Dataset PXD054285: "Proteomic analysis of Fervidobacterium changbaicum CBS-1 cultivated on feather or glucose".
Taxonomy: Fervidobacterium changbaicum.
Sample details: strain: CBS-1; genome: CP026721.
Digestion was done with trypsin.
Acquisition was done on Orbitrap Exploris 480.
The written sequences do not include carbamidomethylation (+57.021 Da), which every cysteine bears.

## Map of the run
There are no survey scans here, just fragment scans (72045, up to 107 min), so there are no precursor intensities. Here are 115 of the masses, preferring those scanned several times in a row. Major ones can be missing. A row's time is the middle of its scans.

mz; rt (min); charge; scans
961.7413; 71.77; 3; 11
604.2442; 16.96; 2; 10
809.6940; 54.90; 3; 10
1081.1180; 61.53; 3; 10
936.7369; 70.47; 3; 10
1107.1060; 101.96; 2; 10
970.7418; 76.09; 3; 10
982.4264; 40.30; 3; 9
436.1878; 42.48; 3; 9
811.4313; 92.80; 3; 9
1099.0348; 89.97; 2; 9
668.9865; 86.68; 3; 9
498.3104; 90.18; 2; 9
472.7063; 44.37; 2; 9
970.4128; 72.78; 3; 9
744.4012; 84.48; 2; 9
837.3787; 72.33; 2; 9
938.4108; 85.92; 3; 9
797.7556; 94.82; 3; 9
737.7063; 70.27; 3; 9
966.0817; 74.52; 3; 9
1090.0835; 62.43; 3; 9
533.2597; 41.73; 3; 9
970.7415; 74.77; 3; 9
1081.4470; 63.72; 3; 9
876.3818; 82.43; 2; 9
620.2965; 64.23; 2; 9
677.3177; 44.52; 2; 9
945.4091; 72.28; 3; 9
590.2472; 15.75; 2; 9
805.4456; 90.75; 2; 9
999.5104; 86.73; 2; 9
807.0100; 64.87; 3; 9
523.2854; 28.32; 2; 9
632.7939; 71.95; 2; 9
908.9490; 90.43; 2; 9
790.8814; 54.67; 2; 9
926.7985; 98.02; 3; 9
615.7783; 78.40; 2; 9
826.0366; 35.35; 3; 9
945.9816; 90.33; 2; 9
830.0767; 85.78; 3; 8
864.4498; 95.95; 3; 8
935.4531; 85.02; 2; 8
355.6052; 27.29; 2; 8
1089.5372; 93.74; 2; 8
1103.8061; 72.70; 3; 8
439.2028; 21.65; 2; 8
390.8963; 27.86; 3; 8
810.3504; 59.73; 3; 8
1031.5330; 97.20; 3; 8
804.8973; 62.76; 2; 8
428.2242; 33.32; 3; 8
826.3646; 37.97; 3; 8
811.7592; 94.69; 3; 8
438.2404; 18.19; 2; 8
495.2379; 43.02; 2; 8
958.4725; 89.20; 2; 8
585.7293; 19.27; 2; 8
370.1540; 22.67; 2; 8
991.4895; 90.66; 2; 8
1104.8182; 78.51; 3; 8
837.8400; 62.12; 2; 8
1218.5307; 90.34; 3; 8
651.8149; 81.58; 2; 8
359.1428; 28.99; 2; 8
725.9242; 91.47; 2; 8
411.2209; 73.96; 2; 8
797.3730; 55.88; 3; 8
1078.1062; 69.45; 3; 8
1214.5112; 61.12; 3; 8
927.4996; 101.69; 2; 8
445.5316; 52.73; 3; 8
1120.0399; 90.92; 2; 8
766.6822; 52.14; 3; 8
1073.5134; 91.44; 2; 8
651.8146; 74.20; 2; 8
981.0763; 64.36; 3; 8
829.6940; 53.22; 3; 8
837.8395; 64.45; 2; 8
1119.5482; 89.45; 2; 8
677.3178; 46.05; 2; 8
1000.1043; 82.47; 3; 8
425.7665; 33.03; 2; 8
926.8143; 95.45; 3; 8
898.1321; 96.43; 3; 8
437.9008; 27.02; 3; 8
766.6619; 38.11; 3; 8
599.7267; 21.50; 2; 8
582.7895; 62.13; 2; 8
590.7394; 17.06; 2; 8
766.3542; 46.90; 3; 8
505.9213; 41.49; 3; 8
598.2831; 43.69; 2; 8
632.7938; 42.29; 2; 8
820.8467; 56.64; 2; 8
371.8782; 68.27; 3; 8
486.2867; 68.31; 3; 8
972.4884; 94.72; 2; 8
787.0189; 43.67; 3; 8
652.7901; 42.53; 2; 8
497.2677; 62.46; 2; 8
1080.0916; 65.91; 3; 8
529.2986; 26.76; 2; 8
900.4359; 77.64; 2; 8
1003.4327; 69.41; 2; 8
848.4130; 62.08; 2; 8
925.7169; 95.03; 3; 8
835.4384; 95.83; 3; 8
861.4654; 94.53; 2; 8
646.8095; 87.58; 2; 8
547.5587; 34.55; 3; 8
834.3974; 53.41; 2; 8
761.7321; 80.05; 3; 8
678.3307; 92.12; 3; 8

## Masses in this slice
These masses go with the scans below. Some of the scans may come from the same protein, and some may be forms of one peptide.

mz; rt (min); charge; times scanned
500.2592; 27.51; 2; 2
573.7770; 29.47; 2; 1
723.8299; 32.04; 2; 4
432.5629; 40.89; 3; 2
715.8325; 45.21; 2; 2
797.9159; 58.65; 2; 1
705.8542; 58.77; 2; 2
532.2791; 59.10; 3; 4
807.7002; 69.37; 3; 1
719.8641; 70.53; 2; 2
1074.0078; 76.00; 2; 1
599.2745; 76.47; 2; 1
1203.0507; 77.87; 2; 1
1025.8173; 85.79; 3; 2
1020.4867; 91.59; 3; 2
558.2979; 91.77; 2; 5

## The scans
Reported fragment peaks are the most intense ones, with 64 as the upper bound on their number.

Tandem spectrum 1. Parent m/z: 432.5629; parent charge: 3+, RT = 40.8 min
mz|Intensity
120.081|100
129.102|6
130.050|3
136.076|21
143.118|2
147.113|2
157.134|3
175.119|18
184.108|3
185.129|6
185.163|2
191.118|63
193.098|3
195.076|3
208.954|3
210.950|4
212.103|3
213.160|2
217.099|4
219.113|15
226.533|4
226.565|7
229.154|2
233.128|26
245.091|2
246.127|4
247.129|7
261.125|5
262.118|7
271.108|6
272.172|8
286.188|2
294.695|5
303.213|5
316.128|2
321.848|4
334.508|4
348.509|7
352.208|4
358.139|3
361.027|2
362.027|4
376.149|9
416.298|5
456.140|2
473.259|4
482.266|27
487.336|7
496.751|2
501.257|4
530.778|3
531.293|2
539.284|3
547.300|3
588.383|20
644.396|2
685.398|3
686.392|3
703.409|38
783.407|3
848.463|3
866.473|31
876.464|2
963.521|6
Peptide call: AFNPYDTAIKR [99%]
Interpreted peaks: y1 +R at 175.119, y2 +K at 303.213, y3 +I at 416.298, y4 +A at 487.336, y5 +T at 588.383, y5++ at 294.695, y6 +D at 703.409, y6++ at 352.208, y7 +Y at 866.473, y8 +P at 963.521, y8++ at 482.266, y8+++ at 321.848, y9++ +N at 539.284, b2 +AF at 219.113, y2-NH3 at 286.188, y6-H2O at 685.398, y7-H2O at 848.463, y8-H2O++ at 473.259, y9-NH3++ at 530.778, b3-NH3 at 316.128, a2 at 191.118, int. AI-CO at 157.134, int. NP-CO at 184.108, int. AI at 185.129, int. NP at 212.103, int. PY-CO at 233.128, int. PY at 261.125, int. FN at 262.118, int. PYD at 376.149, F immonium at 120.081, Y immonium at 136.076

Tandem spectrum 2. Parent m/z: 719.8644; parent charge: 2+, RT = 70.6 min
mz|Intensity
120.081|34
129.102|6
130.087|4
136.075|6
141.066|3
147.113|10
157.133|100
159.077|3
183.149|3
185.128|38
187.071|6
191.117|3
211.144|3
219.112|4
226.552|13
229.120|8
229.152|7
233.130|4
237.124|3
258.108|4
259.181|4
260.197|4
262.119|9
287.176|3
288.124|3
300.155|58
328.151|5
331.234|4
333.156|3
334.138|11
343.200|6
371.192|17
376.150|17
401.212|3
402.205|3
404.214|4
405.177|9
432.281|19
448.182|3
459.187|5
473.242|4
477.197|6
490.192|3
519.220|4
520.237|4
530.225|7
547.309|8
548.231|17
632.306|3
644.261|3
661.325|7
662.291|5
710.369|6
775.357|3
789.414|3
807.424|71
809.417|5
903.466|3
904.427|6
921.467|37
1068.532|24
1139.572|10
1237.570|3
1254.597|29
Peptide call: AIDAFNPYDTAIK [99%]
Interpreted peaks: y1 +K at 147.113, y2 +I at 260.197, y3 +A at 331.234, y4 +T at 432.281, y5 +D at 547.309, y6 +Y at 710.369, y7 +P at 807.424, y7++ at 404.214, y8 +N at 921.467, y9 +F at 1068.532, y10 +A at 1139.572, y11 +D at 1254.597, b2 +AI at 185.128, b3 +D at 300.155, b4 +A at 371.192, b6 +FN at 632.306, y1-H2O at 129.102, y1-NH3 at 130.087, y7-H2O at 789.414, y11-NH3 at 1237.570, a2 at 157.133, a4 at 343.200, int. DA-CO at 159.077, int. DA at 187.071, int. AF-CO at 191.117, int. AF at 219.112, int. ID at 229.120, int. FN at 262.119, int. AFN at 333.156, int. DAF at 334.138, int. PYD at 376.150, int. DAFN at 448.182, int. PYDT at 477.197, int. NPYD at 490.192, int. PYDTA at 548.231, F immonium at 120.081, Y immonium at 136.075

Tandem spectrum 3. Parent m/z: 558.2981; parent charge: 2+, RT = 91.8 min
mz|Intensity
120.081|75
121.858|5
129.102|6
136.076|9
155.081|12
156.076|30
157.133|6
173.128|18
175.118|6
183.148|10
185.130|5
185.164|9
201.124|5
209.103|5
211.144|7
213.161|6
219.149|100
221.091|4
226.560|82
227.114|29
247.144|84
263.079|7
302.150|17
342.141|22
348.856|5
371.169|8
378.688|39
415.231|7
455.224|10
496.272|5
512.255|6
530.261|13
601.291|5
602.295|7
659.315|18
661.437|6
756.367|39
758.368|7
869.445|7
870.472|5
Peptide call: FVLPGFIDAH [99%]
Interpreted peaks: y1 +H at 156.076, y2 +A at 227.114, y3 +D at 342.141, y4 +I at 455.224, y5 +F at 602.295, y6 +G at 659.315, y7 +P at 756.367, y7++ at 378.688, y8 +L at 869.445, b2 +FV at 247.144, y2-H2O at 209.103, a2 at 219.149, int. PG at 155.081, int. LP-CO at 183.148, int. VL-CO at 185.164, int. LP at 211.144, int. VL at 213.161, int. PGF at 302.150, int. LPGF at 415.231, int. PGFID at 530.261, F immonium at 120.081

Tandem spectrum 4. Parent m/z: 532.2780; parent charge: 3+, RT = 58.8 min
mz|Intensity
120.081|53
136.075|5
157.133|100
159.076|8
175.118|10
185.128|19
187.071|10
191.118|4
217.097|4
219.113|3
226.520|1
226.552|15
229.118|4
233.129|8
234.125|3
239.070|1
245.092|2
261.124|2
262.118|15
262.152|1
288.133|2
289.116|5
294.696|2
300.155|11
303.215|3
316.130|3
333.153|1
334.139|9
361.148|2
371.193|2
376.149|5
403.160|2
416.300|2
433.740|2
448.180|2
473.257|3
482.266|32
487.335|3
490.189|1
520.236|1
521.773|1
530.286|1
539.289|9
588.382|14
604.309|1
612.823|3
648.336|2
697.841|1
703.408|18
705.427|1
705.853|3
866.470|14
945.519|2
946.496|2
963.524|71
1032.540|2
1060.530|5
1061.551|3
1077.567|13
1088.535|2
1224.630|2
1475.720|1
Compared with scan 2, the neutral mass is about 156.10 Da heavier. The peaks in common include scan 2's b2, b3 and b4. Moved by the same mass: scan 2's y1 to 303.215 (y2 here), y2 to 416.300 (y3 here), y3 to 487.335 (y4 here), y4 to 588.382 (y5 here), y5 to 703.408 (y6 here).
Peptide call: AIDAFNPYDTAIKR [99%]
Interpreted peaks: y1 +R at 175.118, y2 +K at 303.215, y3 +I at 416.300, y4 +A at 487.335, y5 +T at 588.382, y5++ at 294.696, y6 +D at 703.408, y7 +Y at 866.470, y7++ at 433.740, y8 +P at 963.524, y8++ at 482.266, y9 +N at 1077.567, y9++ at 539.289, y10 +F at 1224.630, y10++ at 612.823, y11++ +A at 648.336, y12++ +D at 705.853, b2 +AI at 185.128, b3 +D at 300.155, b4 +A at 371.193, y8-H2O at 945.519, y8-NH3 at 946.496, y8-H2O++ at 473.257, y9-H2O++ at 530.286, y10-NH3++ at 604.309, a2 at 157.133, int. DA-CO at 159.076, int. DA at 187.071, int. AF-CO at 191.118, int. AF at 219.113, int. ID at 229.118, int. PY-CO at 233.129, int. FN-CO at 234.125, int. PY at 261.124, int. FN at 262.118, int. AFN at 333.153, int. DAF at 334.139, int. PYD at 376.149, int. DAFN at 448.180, F immonium at 120.081, Y immonium at 136.075

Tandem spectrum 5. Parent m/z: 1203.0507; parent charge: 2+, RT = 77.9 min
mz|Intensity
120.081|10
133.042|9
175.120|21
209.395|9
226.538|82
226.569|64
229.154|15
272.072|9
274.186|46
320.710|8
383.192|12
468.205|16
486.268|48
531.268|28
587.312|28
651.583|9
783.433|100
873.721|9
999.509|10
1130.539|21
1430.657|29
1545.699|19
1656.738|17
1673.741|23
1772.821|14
Peptide call: EEGIGFVQDGNEMTDPVTPDVR [99%]
Interpreted peaks: y1 +R at 175.120, y2 +V at 274.186, y4 +PD at 486.268, y5 +T at 587.312, y7 +PV at 783.433, y9 +TD at 999.509, y10 +M at 1130.539, y13 +GNE at 1430.657, y14 +D at 1545.699, y15 +Q at 1673.741, y16 +V at 1772.821, y15-NH3 at 1656.738, b5-H2O at 468.205, F immonium at 120.081

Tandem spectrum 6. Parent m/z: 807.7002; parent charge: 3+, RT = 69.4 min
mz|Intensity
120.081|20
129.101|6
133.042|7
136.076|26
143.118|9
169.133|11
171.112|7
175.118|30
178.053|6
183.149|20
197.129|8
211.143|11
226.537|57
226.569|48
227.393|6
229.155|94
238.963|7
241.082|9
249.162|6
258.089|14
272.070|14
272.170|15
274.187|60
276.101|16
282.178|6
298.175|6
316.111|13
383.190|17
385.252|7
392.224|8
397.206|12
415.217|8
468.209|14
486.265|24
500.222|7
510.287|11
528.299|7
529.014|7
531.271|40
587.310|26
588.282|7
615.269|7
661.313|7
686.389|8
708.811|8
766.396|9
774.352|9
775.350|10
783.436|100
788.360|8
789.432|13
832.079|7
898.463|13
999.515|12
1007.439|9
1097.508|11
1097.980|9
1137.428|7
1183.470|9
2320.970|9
Relative to scan 5, this peptide measures about 15.99 Da heavier. Shared peaks include scan 5's y1, y2, y4, y5, y7 and y9.
Peptide call: EEGIGFVQDGNEM(ox)TDPVTPDVR [90%]
Interpreted peaks: y1 +R at 175.118, y2 +V at 274.187, y4 +PD at 486.265, y5 +T at 587.310, y6 +V at 686.389, y7 +P at 783.436, y7++ at 392.224, y8 +D at 898.463, y9 +T at 999.515, b3 +EEG at 316.111, y7-NH3 at 766.396, b2-H2O at 241.082, b5-H2O at 468.209, b6-H2O at 615.269, int. PVT at 298.175, F immonium at 120.081

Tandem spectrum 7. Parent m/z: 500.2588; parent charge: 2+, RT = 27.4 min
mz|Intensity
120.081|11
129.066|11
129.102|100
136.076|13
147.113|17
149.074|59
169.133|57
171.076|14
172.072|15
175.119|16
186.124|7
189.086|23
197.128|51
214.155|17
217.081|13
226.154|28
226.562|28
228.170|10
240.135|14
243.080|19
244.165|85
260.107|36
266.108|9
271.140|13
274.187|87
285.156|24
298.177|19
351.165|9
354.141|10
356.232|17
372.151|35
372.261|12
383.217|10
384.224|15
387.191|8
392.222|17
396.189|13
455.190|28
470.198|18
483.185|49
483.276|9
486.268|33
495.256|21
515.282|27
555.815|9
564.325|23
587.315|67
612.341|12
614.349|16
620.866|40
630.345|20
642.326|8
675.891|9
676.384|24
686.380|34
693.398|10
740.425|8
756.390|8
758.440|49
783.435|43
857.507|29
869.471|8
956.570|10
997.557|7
Compared with scan 5, this peptide measures about 1405.58 Da lighter. The peaks in common include that scan's y1, y2, y4, y5 and y7.
Peptide call: TDPVTPDVR [99%]
Interpreted peaks: y1 +R at 175.119, y2 +V at 274.187, y4 +PD at 486.268, y5 +T at 587.315, y6 +V at 686.380, y7 +P at 783.435, y7++ at 392.222, b2 +TD at 217.081, y5-H2O++ at 285.156, y7-H2O++ at 383.217, a2 at 189.086, int. PVT at 298.177

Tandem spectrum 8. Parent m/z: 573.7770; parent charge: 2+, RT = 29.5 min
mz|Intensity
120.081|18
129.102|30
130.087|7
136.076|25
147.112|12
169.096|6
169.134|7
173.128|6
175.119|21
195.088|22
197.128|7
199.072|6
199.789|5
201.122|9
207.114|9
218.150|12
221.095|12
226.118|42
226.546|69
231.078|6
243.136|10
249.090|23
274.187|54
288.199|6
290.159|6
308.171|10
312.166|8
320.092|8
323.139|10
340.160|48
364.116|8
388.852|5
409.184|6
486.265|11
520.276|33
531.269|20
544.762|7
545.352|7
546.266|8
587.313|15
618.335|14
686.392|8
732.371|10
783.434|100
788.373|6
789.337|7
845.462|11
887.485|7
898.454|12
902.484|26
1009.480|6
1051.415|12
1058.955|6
Against scan 6, this peptide measures about 1274.54 Da lighter. Shared peaks include that scan's y1, y2, y4, y5, y7 and y8.
Peptide call: M(ox)TDPVTPDVR [99%]
Interpreted peaks: y1 +R at 175.119, y2 +V at 274.187, y4 +PD at 486.265, y5 +T at 587.313, y7 +PV at 783.434, y8 +D at 898.454, b2 +M(ox)T at 249.090, b3 +D at 364.116, b2-H2O at 231.078, a2 at 221.095

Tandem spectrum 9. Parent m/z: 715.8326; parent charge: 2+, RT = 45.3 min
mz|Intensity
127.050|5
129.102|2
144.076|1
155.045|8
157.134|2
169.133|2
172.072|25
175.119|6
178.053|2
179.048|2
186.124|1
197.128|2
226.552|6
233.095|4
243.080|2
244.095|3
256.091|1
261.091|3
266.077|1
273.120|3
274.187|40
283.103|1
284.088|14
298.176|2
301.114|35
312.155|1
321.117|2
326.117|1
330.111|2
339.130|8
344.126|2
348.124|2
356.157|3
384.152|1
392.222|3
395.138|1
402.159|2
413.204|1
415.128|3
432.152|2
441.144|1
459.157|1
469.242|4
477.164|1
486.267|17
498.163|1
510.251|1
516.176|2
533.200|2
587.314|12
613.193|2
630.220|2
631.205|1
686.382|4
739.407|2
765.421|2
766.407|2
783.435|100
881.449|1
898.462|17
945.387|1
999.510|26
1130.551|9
Relative to scan 7, this peptide measures about 431.15 Da heavier. The peaks in common include scan 7's y1, y2, y4, y5, y6, y7 and y7++.
Peptide call: GNEMTDPVTPDVR [99%]
Interpreted peaks: y1 +R at 175.119, y2 +V at 274.187, y4 +PD at 486.267, y5 +T at 587.314, y6 +V at 686.382, y7 +P at 783.435, y7++ at 392.222, y8 +D at 898.462, y9 +T at 999.510, y10 +M at 1130.551, b2 +GN at 172.072, b3 +E at 301.114, b4 +M at 432.152, b5 +T at 533.200, y4-NH3 at 469.242, y7-H2O at 765.421, y7-NH3 at 766.407, b2-NH3 at 155.045, b3-H2O at 283.103, b3-NH3 at 284.088, b4-NH3 at 415.128, b5-NH3 at 516.176, b6-H2O at 630.220, b6-NH3 at 631.205, a2 at 144.076, a3 at 273.120, int. PV-CO at 169.133, int. PV at 197.128, int. MT at 233.095, int. EM-H2O at 243.080, int. NE at 244.095, int. EM at 261.091, int. PVT at 298.176, int. DPV at 312.155, int. MTD-H2O at 330.111, int. MTD at 348.124, int. TDPV at 413.204, int. EMTD at 477.164, int. PVTPD at 510.251

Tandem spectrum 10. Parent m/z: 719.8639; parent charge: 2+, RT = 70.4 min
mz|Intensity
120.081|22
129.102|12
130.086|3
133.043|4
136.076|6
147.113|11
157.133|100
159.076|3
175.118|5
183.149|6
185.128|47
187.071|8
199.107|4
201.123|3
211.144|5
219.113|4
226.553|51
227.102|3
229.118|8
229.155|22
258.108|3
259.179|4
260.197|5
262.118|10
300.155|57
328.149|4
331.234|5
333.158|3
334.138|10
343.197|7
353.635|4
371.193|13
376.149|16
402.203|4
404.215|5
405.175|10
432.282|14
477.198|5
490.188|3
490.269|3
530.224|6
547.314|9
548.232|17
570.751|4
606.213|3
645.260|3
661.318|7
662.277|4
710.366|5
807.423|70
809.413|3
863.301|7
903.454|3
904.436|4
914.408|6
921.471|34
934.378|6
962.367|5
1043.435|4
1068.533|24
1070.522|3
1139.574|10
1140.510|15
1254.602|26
The same precursor as scan 2 and at about the same time. Recurring here: scan 2's y5, y6, y7, y7++, y8, y9, y10 and y11.
Peptide call: AIDAFNPYDTAIK [99%]
Interpreted peaks: y1 +K at 147.113, y2 +I at 260.197, y3 +A at 331.234, y4 +T at 432.282, y5 +D at 547.314, y6 +Y at 710.366, y7 +P at 807.423, y7++ at 404.215, y8 +N at 921.471, y9 +F at 1068.533, y10 +A at 1139.574, y11 +D at 1254.602, b2 +AI at 185.128, b3 +D at 300.155, b4 +A at 371.193, y1-H2O at 129.102, y1-NH3 at 130.086, y8-H2O at 903.454, y8-NH3 at 904.436, a2 at 157.133, a4 at 343.197, int. DA-CO at 159.076, int. DA at 187.071, int. ID-CO at 201.123, int. AF at 219.113, int. ID at 229.118, int. FN at 262.118, int. AFN at 333.158, int. DAF at 334.138, int. PYD at 376.149, int. PYDT at 477.198, int. PYDTA at 548.232, int. PYDTAI at 661.318, F immonium at 120.081, Y immonium at 136.076

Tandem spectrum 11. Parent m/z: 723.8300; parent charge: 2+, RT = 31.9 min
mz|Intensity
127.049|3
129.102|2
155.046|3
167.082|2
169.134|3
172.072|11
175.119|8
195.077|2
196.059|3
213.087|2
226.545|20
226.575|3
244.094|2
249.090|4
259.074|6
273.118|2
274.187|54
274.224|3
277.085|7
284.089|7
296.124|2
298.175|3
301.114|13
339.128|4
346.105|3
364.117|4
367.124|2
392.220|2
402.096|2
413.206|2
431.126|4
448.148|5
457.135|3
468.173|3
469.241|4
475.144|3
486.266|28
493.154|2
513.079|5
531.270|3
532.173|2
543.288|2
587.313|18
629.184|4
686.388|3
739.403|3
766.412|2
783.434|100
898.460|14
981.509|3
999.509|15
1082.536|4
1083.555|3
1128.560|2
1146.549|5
Against scan 9, this peptide measures about 15.99 Da heavier. The peaks in common include that scan's y2, y4, y5, y6, y7, y7++, y8 and y9. Shifted by that mass: scan 9's b4 to 448.148, y10 to 1146.549.
Peptide call: GNEM(ox)TDPVTPDVR [99%]
Interpreted peaks: y1 +R at 175.119, y2 +V at 274.187, y4 +PD at 486.266, y5 +T at 587.313, y6 +V at 686.388, y7 +P at 783.434, y7++ at 392.220, y8 +D at 898.460, y9 +T at 999.509, y10 +M(ox) at 1146.549, b2 +GN at 172.072, b3 +E at 301.114, b4 +M(ox) at 448.148, y4-NH3 at 469.241, y7-NH3 at 766.412, b2-NH3 at 155.046, b3-NH3 at 284.089, b4-NH3 at 431.126, b5-NH3 at 532.173, a3 at 273.118, int. DP at 213.087, int. NE at 244.094, int. M(ox)T at 249.090, int. EM(ox)-H2O at 259.074, int. EM(ox) at 277.085, int. PVT at 298.175, int. M(ox)TD-H2O at 346.105, int. M(ox)TD at 364.117

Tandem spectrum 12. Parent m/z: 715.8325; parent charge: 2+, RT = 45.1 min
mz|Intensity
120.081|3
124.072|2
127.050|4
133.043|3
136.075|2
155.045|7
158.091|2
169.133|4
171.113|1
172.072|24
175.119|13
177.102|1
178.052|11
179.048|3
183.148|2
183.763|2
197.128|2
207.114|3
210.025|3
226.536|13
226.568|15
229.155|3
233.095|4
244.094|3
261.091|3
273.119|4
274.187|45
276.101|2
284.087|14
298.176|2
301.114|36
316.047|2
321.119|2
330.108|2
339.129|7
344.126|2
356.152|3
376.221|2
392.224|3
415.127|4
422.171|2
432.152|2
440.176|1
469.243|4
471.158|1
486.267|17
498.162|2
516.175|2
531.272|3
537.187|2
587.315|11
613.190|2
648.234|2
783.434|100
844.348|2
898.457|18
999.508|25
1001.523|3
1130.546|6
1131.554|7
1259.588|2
Same precursor as scan 9 and at about the same time. Recurring here: that scan's y2, y4, y5, y7, y7++, y8, y9 and y10.
Peptide call: GNEMTDPVTPDVR [99%]
Interpreted peaks: y1 +R at 175.119, y2 +V at 274.187, y4 +PD at 486.267, y5 +T at 587.315, y7 +PV at 783.434, y7++ at 392.224, y8 +D at 898.457, y9 +T at 999.508, y10 +M at 1130.546, y11 +E at 1259.588, b2 +GN at 172.072, b3 +E at 301.114, b4 +M at 432.152, b6 +TD at 648.234, b8 +PV at 844.348, y1-NH3 at 158.091, y4-NH3 at 469.243, b2-NH3 at 155.045, b3-NH3 at 284.087, b4-NH3 at 415.127, b5-NH3 at 516.175, a3 at 273.119, int. PV-CO at 169.133, int. PV at 197.128, int. MT at 233.095, int. NE at 244.094, int. EM at 261.091, int. PVT at 298.176, y10 iso1 at 1131.554

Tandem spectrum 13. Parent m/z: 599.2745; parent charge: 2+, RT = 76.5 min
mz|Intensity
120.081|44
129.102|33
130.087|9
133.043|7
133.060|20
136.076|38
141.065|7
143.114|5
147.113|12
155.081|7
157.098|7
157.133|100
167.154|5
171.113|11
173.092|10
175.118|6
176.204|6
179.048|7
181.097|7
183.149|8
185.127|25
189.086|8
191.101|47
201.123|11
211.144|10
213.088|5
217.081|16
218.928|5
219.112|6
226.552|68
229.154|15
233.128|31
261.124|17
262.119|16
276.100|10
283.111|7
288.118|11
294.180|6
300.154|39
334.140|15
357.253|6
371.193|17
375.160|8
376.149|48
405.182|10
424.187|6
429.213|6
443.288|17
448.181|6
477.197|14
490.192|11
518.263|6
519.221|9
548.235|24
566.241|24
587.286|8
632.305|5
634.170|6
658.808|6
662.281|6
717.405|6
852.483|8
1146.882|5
Against scan 10, this peptide measures about 241.18 Da lighter. Recurring here: scan 10's b2, b3 and b4. Shifted by that mass: that scan's y4 to 191.101 (y2 here), y7 to 566.241 (y5 here).
Peptide call: AIDAFNPYDTA [99%]
Interpreted peaks: y2 +TA at 191.101, y5 +PYD at 566.241, b2 +AI at 185.127, b3 +D at 300.154, b4 +A at 371.193, b5 +F at 518.263, b6 +N at 632.305, y2-H2O at 173.092, y3-H2O at 288.118, y5-H2O at 548.235, y6-H2O at 662.281, a2 at 157.133, int. DT-CO at 189.086, int. DT at 217.081, int. AF at 219.112, int. PY-CO at 233.128, int. PY at 261.124, int. FN at 262.119, int. DAF at 334.140, int. PYD at 376.149, int. DAFN at 448.181, int. PYDT at 477.197, int. NPYD at 490.192, F immonium at 120.081, Y immonium at 136.076

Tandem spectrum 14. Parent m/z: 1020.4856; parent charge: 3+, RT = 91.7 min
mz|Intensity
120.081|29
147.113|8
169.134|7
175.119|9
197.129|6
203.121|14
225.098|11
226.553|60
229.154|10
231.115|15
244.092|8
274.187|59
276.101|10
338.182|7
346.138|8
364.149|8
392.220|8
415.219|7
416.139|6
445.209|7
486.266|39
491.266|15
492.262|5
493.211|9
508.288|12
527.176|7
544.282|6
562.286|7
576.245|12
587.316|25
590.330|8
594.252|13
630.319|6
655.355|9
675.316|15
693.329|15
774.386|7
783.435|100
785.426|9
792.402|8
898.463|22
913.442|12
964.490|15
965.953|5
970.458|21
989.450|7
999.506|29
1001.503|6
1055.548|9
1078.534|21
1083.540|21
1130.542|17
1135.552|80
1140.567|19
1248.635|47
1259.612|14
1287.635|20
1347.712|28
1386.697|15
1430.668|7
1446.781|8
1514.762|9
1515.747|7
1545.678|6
Relative to scan 5, the neutral mass is about 654.35 Da heavier. Shared peaks include that scan's y2, y4, y5, y7, y9, y10, y13 and y14.
Peptide call: SHIGLFEEGIGFVQDGNEMTDPVTPDVR [99%]
Interpreted peaks: y1 +R at 175.119, y2 +V at 274.187, y4 +PD at 486.266, y5 +T at 587.316, y7 +PV at 783.435, y7++ at 392.220, y8 +D at 898.463, y9 +T at 999.506, y10 +M at 1130.542, y13 +GNE at 1430.668, y14 +D at 1545.678, b2 +SH at 225.098, b3 +I at 338.182, b5 +GL at 508.288, b6 +F at 655.355, b8 +EE at 913.442, b9 +G at 970.458, b10 +I at 1083.540, b11 +G at 1140.567, b12 +F at 1287.635, b13 +V at 1386.697, b14 +Q at 1514.762, a10 at 1055.548, int. PV-CO at 169.134, int. PV at 197.129, int. QD at 244.092, int. DGNE at 416.139, F immonium at 120.081

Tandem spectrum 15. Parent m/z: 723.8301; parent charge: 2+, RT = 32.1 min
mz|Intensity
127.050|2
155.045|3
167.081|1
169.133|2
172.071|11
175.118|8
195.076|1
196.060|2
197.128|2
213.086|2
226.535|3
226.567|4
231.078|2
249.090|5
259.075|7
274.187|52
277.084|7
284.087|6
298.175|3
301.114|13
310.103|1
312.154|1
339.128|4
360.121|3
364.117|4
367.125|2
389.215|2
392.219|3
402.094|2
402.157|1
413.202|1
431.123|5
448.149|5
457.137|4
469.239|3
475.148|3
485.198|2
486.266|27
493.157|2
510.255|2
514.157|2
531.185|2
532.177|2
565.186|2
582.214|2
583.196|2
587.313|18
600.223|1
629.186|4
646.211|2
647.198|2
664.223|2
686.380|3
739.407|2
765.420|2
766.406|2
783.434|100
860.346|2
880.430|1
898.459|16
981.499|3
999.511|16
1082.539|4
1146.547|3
The same precursor as scan 11 and at about the same time. Recurring here: that scan's y4, y5, y6, y7, y7++, y8, y9 and y10.
Peptide call: GNEM(ox)TDPVTPDVR [99%]
Interpreted peaks: y1 +R at 175.118, y2 +V at 274.187, y3 +D at 389.215, y4 +P at 486.266, y5 +T at 587.313, y6 +V at 686.380, y7 +P at 783.434, y7++ at 392.219, y8 +D at 898.459, y9 +T at 999.511, y10 +M(ox) at 1146.547, b2 +GN at 172.071, b3 +E at 301.114, b4 +M(ox) at 448.149, b6 +TD at 664.223, b8 +PV at 860.346, y4-NH3 at 469.239, y7-H2O at 765.420, y7-NH3 at 766.406, y9-H2O at 981.499, y10-CH4SO at 1082.539, b2-NH3 at 155.045, b3-NH3 at 284.087, b4-NH3 at 431.123, b5-CH4SO at 485.198, b5-H2O at 531.185, b6-CH4SO at 600.223, b6-H2O at 646.211, b6-NH3 at 647.198, int. PV-CO at 169.133, int. PV at 197.128, int. DP at 213.086, int. M(ox)T-H2O at 231.078, int. M(ox)T at 249.090, int. EM(ox)-H2O at 259.075, int. EM(ox) at 277.084, int. PVT at 298.175, int. DPV at 312.154, int. M(ox)TD at 364.117, int. TDPV at 413.202, int. EM(ox)TD at 493.157, int. PVTPD at 510.255

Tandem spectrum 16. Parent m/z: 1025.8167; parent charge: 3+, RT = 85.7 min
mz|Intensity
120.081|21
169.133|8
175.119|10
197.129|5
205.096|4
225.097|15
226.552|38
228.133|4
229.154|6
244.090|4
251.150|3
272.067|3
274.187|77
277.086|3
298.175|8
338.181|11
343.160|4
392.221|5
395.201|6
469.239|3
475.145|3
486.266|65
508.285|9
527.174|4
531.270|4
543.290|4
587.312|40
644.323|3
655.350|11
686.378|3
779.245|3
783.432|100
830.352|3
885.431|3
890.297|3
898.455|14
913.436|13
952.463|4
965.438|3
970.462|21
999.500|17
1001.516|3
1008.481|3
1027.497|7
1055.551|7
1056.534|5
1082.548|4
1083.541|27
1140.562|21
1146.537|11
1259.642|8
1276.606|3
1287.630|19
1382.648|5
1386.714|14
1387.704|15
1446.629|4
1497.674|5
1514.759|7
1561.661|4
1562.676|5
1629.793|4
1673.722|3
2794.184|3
Compared with scan 14, this peptide measures about 15.99 Da heavier. Recurring here: scan 14's y1, y2, y4, y5, y7, y7++, y8 and y9. Shifted by that mass: that scan's y10 to 1146.537, y14 to 1561.661.
Peptide call: SHIGLFEEGIGFVQDGNEM(ox)TDPVTPDVR [99%]
Interpreted peaks: y1 +R at 175.119, y2 +V at 274.187, y4 +PD at 486.266, y5 +T at 587.312, y6 +V at 686.378, y7 +P at 783.432, y7++ at 392.221, y8 +D at 898.455, y9 +T at 999.500, y10 +M(ox) at 1146.537, y13 +GNE at 1446.629, y14 +D at 1561.661, b2 +SH at 225.097, b3 +I at 338.181, b4 +G at 395.201, b5 +L at 508.285, b6 +F at 655.350, b8 +EE at 913.436, b9 +G at 970.462, b10 +I at 1083.541, b11 +G at 1140.562, b12 +F at 1287.630, b12++ at 644.323, b13 +V at 1386.714, b14 +Q at 1514.759, b15 +D at 1629.793, b18++ +GNE at 965.438, y4-NH3 at 469.239, y10-CH4SO at 1082.548, y13-CH4SO at 1382.648, y14-CH4SO at 1497.674, b9-H2O at 952.463, a10 at 1055.551, a12 at 1259.642, int. PV-CO at 169.133, int. PV at 197.129, int. GF at 205.096, int. VQ at 228.133, int. QD at 244.090, int. HI at 251.150, int. EM(ox) at 277.086, int. PVT at 298.175, int. VQD at 343.160, F immonium at 120.081, y14 iso1 at 1562.676

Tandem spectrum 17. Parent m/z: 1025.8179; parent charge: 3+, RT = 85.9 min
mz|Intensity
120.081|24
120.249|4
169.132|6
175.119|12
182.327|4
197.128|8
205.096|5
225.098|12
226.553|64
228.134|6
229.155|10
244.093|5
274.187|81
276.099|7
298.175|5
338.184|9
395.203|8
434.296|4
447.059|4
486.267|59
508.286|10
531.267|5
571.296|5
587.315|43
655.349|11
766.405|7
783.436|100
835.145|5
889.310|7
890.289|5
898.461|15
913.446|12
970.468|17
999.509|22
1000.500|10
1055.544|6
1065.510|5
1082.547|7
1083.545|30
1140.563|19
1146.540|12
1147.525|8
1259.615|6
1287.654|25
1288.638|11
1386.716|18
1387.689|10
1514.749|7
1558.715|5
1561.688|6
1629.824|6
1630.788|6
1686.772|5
Same precursor as scan 16 and at about the same time. Recurring here: scan 16's y2, y4, y5, y7, y8, y9, y10 and y14.
Peptide call: SHIGLFEEGIGFVQDGNEM(ox)TDPVTPDVR [99%]
Interpreted peaks: y1 +R at 175.119, y2 +V at 274.187, y4 +PD at 486.267, y5 +T at 587.315, y7 +PV at 783.436, y8 +D at 898.461, y9 +T at 999.509, y10 +M(ox) at 1146.540, y14 at 1561.688, b2 +SH at 225.098, b3 +I at 338.184, b4 +G at 395.203, b5 +L at 508.286, b6 +F at 655.349, b8 +EE at 913.446, b9 +G at 970.468, b10 +I at 1083.545, b11 +G at 1140.563, b12 +F at 1287.654, b13 +V at 1386.716, b14 +Q at 1514.749, y7-NH3 at 766.405, y10-CH4SO at 1082.547, a10 at 1055.544, int. PV-CO at 169.132, int. PV at 197.128, int. GF at 205.096, int. VQ at 228.134, int. QD at 244.093, int. PVT at 298.175, F immonium at 120.081

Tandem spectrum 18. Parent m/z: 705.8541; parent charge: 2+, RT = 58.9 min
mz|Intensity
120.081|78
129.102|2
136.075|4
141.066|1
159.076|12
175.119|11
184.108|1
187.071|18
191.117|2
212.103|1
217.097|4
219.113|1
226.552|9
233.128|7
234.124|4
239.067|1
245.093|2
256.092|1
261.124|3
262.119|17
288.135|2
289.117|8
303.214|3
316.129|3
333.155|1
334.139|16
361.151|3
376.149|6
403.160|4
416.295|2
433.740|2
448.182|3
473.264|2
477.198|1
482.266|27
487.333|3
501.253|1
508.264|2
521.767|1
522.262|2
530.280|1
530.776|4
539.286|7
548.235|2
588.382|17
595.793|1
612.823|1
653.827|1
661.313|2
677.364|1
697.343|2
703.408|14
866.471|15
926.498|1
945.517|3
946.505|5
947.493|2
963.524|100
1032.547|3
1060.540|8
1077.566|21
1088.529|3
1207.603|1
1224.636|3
Against scan 1, the neutral mass is about 115.03 Da heavier. Recurring here: scan 1's y3, y4, y5, y6, y7, y8, y8++ and y9++. Moved by the same mass: scan 1's b2 to 334.139 (b3 here).
Peptide call: DAFNPYDTAIKR [99%]
Interpreted peaks: y1 +R at 175.119, y2 +K at 303.214, y3 +I at 416.295, y4 +A at 487.333, y5 +T at 588.382, y6 +D at 703.408, y7 +Y at 866.471, y7++ at 433.740, y8 +P at 963.524, y8++ at 482.266, y9 +N at 1077.566, y9++ at 539.286, y10 +F at 1224.636, y10++ at 612.823, b2 +DA at 187.071, b3 +F at 334.139, b4 +N at 448.182, y8-H2O at 945.517, y8-NH3 at 946.505, y8-H2O++ at 473.264, y9-NH3 at 1060.540, y9-H2O++ at 530.280, y9-NH3++ at 530.776, y10-NH3 at 1207.603, b3-H2O at 316.129, a2 at 159.076, parent-NH3++ at 697.343, int. NP-CO at 184.108, int. AF-CO at 191.117, int. NP at 212.103, int. AF at 219.113, int. PY-CO at 233.128, int. FN-CO at 234.124, int. PY at 261.124, int. FN at 262.119, int. AFN at 333.155, int. PYD at 376.149, int. PYDT at 477.198, int. PYDTA at 548.235, F immonium at 120.081, Y immonium at 136.075

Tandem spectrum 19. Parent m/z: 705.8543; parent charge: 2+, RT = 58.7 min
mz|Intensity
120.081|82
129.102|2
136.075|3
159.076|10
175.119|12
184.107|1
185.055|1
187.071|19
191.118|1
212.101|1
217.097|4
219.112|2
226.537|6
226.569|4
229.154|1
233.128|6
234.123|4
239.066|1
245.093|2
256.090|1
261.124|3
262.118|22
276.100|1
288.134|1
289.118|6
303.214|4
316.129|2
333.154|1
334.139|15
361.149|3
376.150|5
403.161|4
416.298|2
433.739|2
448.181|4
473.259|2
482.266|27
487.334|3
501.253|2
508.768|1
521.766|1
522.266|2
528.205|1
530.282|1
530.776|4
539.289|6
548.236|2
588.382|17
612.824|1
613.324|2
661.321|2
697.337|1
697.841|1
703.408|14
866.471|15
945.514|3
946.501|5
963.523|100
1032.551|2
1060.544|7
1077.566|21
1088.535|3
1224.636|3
Same precursor as scan 18 and at about the same time. The peaks in common include scan 18's y7, y7++, y8, y8++, y9, y9++, y10 and y10++.
Peptide call: DAFNPYDTAIKR [99%]
Interpreted peaks: y1 +R at 175.119, y2 +K at 303.214, y3 +I at 416.298, y4 +A at 487.334, y5 +T at 588.382, y6 +D at 703.408, y7 +Y at 866.471, y7++ at 433.739, y8 +P at 963.523, y8++ at 482.266, y9 +N at 1077.566, y9++ at 539.289, y10 +F at 1224.636, y10++ at 612.824, b2 +DA at 187.071, b3 +F at 334.139, b4 +N at 448.181, y8-H2O at 945.514, y8-NH3 at 946.501, y8-H2O++ at 473.259, y9-NH3 at 1060.544, y9-H2O++ at 530.282, y9-NH3++ at 530.776, b3-H2O at 316.129, b5-NH3 at 528.205, a2 at 159.076, parent-NH3++ at 697.337, int. NP-CO at 184.107, int. AF-CO at 191.118, int. NP at 212.101, int. AF at 219.112, int. PY-CO at 233.128, int. FN-CO at 234.123, int. PY at 261.124, int. FN at 262.118, int. AFN at 333.154, int. PYD at 376.150, int. PYDTA at 548.236, int. PYDTAI at 661.321, F immonium at 120.081, Y immonium at 136.075, parent-NH3++ iso1 at 697.841

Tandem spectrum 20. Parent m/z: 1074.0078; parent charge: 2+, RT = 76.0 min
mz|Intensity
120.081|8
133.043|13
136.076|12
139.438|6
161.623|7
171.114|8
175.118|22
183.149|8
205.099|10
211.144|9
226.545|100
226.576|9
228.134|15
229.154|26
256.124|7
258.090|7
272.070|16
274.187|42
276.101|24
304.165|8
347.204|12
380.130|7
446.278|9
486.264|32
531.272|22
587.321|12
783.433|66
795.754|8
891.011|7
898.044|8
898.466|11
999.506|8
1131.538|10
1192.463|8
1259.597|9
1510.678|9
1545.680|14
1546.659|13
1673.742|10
Relative to scan 5, this peptide measures about 258.09 Da lighter. The peaks in common include that scan's y1, y2, y4, y5, y7, y9, y14 and y15.
Peptide call: GIGFVQDGNEMTDPVTPDVR [99%]
Interpreted peaks: y1 +R at 175.118, y2 +V at 274.187, y4 +PD at 486.264, y5 +T at 587.321, y7 +PV at 783.433, y8 +D at 898.466, y9 +T at 999.506, y11 +EM at 1259.597, y14 +DGN at 1545.680, y15 +Q at 1673.742, b2 +GI at 171.114, b3 +G at 228.134, int. GF at 205.099, int. GFV at 304.165, F immonium at 120.081

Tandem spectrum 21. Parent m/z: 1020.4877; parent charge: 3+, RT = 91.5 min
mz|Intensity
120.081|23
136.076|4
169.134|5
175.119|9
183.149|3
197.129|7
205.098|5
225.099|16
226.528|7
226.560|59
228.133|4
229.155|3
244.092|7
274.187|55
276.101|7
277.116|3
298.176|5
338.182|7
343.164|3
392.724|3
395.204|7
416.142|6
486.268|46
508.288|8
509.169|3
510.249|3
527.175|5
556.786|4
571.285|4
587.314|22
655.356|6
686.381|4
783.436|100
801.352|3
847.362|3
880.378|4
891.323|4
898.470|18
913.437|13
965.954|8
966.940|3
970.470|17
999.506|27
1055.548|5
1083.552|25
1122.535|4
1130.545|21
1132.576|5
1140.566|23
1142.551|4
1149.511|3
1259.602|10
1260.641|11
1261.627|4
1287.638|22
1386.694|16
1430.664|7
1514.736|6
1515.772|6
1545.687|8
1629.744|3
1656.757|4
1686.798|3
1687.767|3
The same precursor as scan 14 and at about the same time. Shared peaks include that scan's y4, y5, y7, y8, y9, y10, y13 and y14.
Peptide call: SHIGLFEEGIGFVQDGNEMTDPVTPDVR [99%]
Interpreted peaks: y1 +R at 175.119, y2 +V at 274.187, y4 +PD at 486.268, y5 +T at 587.314, y6 +V at 686.381, y7 +P at 783.436, y8 +D at 898.470, y9 +T at 999.506, y10 +M at 1130.545, y11 +E at 1259.602, y13 +GN at 1430.664, y14 +D at 1545.687, b2 +SH at 225.099, b3 +I at 338.182, b4 +G at 395.204, b5 +L at 508.288, b6 +F at 655.356, b8 +EE at 913.437, b9 +G at 970.470, b10 +I at 1083.552, b11 +G at 1140.566, b12 +F at 1287.638, b13 +V at 1386.694, b14 +Q at 1514.736, b16 +DG at 1686.798, a10 at 1055.548, int. PV-CO at 169.134, int. PV at 197.129, int. GF at 205.098, int. VQ at 228.133, int. QD at 244.092, int. FE at 277.116, int. PVT at 298.176, int. DGNE at 416.142, F immonium at 120.081

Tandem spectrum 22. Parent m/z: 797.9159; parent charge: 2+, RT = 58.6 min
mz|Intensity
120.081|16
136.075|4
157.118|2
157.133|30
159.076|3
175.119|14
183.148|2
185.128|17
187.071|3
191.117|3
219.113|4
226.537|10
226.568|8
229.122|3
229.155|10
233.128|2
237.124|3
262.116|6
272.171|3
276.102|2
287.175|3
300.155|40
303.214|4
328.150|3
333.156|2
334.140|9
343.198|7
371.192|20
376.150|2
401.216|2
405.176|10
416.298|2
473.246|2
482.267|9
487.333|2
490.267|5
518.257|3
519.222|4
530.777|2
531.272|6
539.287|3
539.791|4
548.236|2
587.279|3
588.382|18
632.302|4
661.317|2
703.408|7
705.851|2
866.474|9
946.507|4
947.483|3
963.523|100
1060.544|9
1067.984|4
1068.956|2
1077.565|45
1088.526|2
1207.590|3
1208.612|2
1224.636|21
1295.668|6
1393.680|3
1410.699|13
Same neutral mass as scan 4, in a different charge state and at about the same time. Shared peaks include that scan's y6, y7, y8, y8++, y9, y9++, y10 and y12++.
Peptide call: AIDAFNPYDTAIKR [99%]
Interpreted peaks: y1 +R at 175.119, y2 +K at 303.214, y3 +I at 416.298, y4 +A at 487.333, y5 +T at 588.382, y6 +D at 703.408, y7 +Y at 866.474, y8 +P at 963.523, y8++ at 482.267, y9 +N at 1077.565, y9++ at 539.287, y10 +F at 1224.636, y11 +A at 1295.668, y12 +D at 1410.699, y12++ at 705.851, b2 +AI at 185.128, b3 +D at 300.155, b4 +A at 371.192, b5 +F at 518.257, b6 +N at 632.302, y9-NH3 at 1060.544, y9-NH3++ at 530.777, y12-NH3 at 1393.680, a2 at 157.133, a4 at 343.198, a5 at 490.267, int. DA-CO at 159.076, int. DA at 187.071, int. AF-CO at 191.117, int. AF at 219.113, int. FN at 262.116, int. AFN at 333.156, int. DAF at 334.140, int. PYD at 376.150, int. PYDTA at 548.236, int. PYDTAI at 661.317, F immonium at 120.081, Y immonium at 136.075, y9++ iso1 at 539.791

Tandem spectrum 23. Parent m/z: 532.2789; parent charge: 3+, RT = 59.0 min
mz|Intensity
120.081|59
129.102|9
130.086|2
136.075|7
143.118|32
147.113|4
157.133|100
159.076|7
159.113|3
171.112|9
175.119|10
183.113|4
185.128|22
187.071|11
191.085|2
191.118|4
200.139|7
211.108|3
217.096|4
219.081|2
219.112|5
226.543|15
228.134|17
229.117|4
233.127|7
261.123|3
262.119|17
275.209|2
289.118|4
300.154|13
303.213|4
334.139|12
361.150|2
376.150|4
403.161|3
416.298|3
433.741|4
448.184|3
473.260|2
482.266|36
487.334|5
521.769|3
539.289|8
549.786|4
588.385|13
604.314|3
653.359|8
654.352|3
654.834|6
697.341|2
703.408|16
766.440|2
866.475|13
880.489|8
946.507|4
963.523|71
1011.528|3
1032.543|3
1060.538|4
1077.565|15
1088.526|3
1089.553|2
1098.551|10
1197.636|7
The same neutral mass as scan 22, in a different charge state and at about the same time. Shared peaks include scan 22's y4, y5, y6, y7, y8, y8++, y9 and y9++.
Peptide call: AIDAFNPYDTAIKR [99%]
Interpreted peaks: y1 +R at 175.119, y2 +K at 303.213, y3 +I at 416.298, y4 +A at 487.334, y5 +T at 588.385, y6 +D at 703.408, y7 +Y at 866.475, y7++ at 433.741, y8 +P at 963.523, y8++ at 482.266, y9 +N at 1077.565, y9++ at 539.289, b2 +AI at 185.128, b3 +D at 300.154, y3-NH3++ at 200.139, y8-H2O++ at 473.260, y9-NH3 at 1060.538, y10-NH3++ at 604.314, y12-NH3++ at 697.341, a2 at 157.133, int. DA-CO at 159.076, int. DA at 187.071, int. AF-CO at 191.118, int. AF at 219.112, int. ID at 229.117, int. PY-CO at 233.127, int. PY at 261.123, int. FN at 262.119, int. DAF at 334.139, int. PYD at 376.150, int. DAFN at 448.184, F immonium at 120.081, Y immonium at 136.075

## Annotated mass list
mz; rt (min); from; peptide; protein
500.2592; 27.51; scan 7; TDPVTPDVR; Amidohydrolase (A0ABX5QU55)
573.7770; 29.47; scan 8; M(ox)TDPVTPDVR; Amidohydrolase (A0ABX5QU55)
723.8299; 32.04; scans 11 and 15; GNEM(ox)TDPVTPDVR; Amidohydrolase (A0ABX5QU55)
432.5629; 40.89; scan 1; AFNPYDTAIKR; Amidohydrolase (A0ABX5QU55)
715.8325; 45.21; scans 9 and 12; GNEMTDPVTPDVR; Amidohydrolase (A0ABX5QU55)
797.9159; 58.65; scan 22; AIDAFNPYDTAIKR; Amidohydrolase (A0ABX5QU55)
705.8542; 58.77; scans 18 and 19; DAFNPYDTAIKR; Amidohydrolase (A0ABX5QU55)
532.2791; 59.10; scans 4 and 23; AIDAFNPYDTAIKR; Amidohydrolase (A0ABX5QU55)
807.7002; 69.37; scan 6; EEGIGFVQDGNEM(ox)TDPVTPDVR; Amidohydrolase (A0ABX5QU55)
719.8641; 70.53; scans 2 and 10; AIDAFNPYDTAIK; Amidohydrolase (A0ABX5QU55)
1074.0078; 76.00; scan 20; GIGFVQDGNEMTDPVTPDVR; Amidohydrolase (A0ABX5QU55)
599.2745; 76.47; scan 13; AIDAFNPYDTA; Amidohydrolase (A0ABX5QU55)
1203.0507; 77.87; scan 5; EEGIGFVQDGNEMTDPVTPDVR; Amidohydrolase (A0ABX5QU55)
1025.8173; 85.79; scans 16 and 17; SHIGLFEEGIGFVQDGNEM(ox)TDPVTPDVR; Amidohydrolase (A0ABX5QU55)
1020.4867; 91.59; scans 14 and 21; SHIGLFEEGIGFVQDGNEMTDPVTPDVR; Amidohydrolase (A0ABX5QU55)
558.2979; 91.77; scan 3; FVLPGFIDAH; Amidohydrolase (A0ABX5QU55)

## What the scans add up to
- Scans 1, 2, 3, 4, 5, 6, 7, 8, 9, 10, 11, 12, 13, 14, 15, 16, 17, 18, 19, 20, 21, 22 and 23: 12 peptides of Amidohydrolase (CBS1_09760, A0ABX5QU55). These scans cover residues 52-103 of its 395 residues.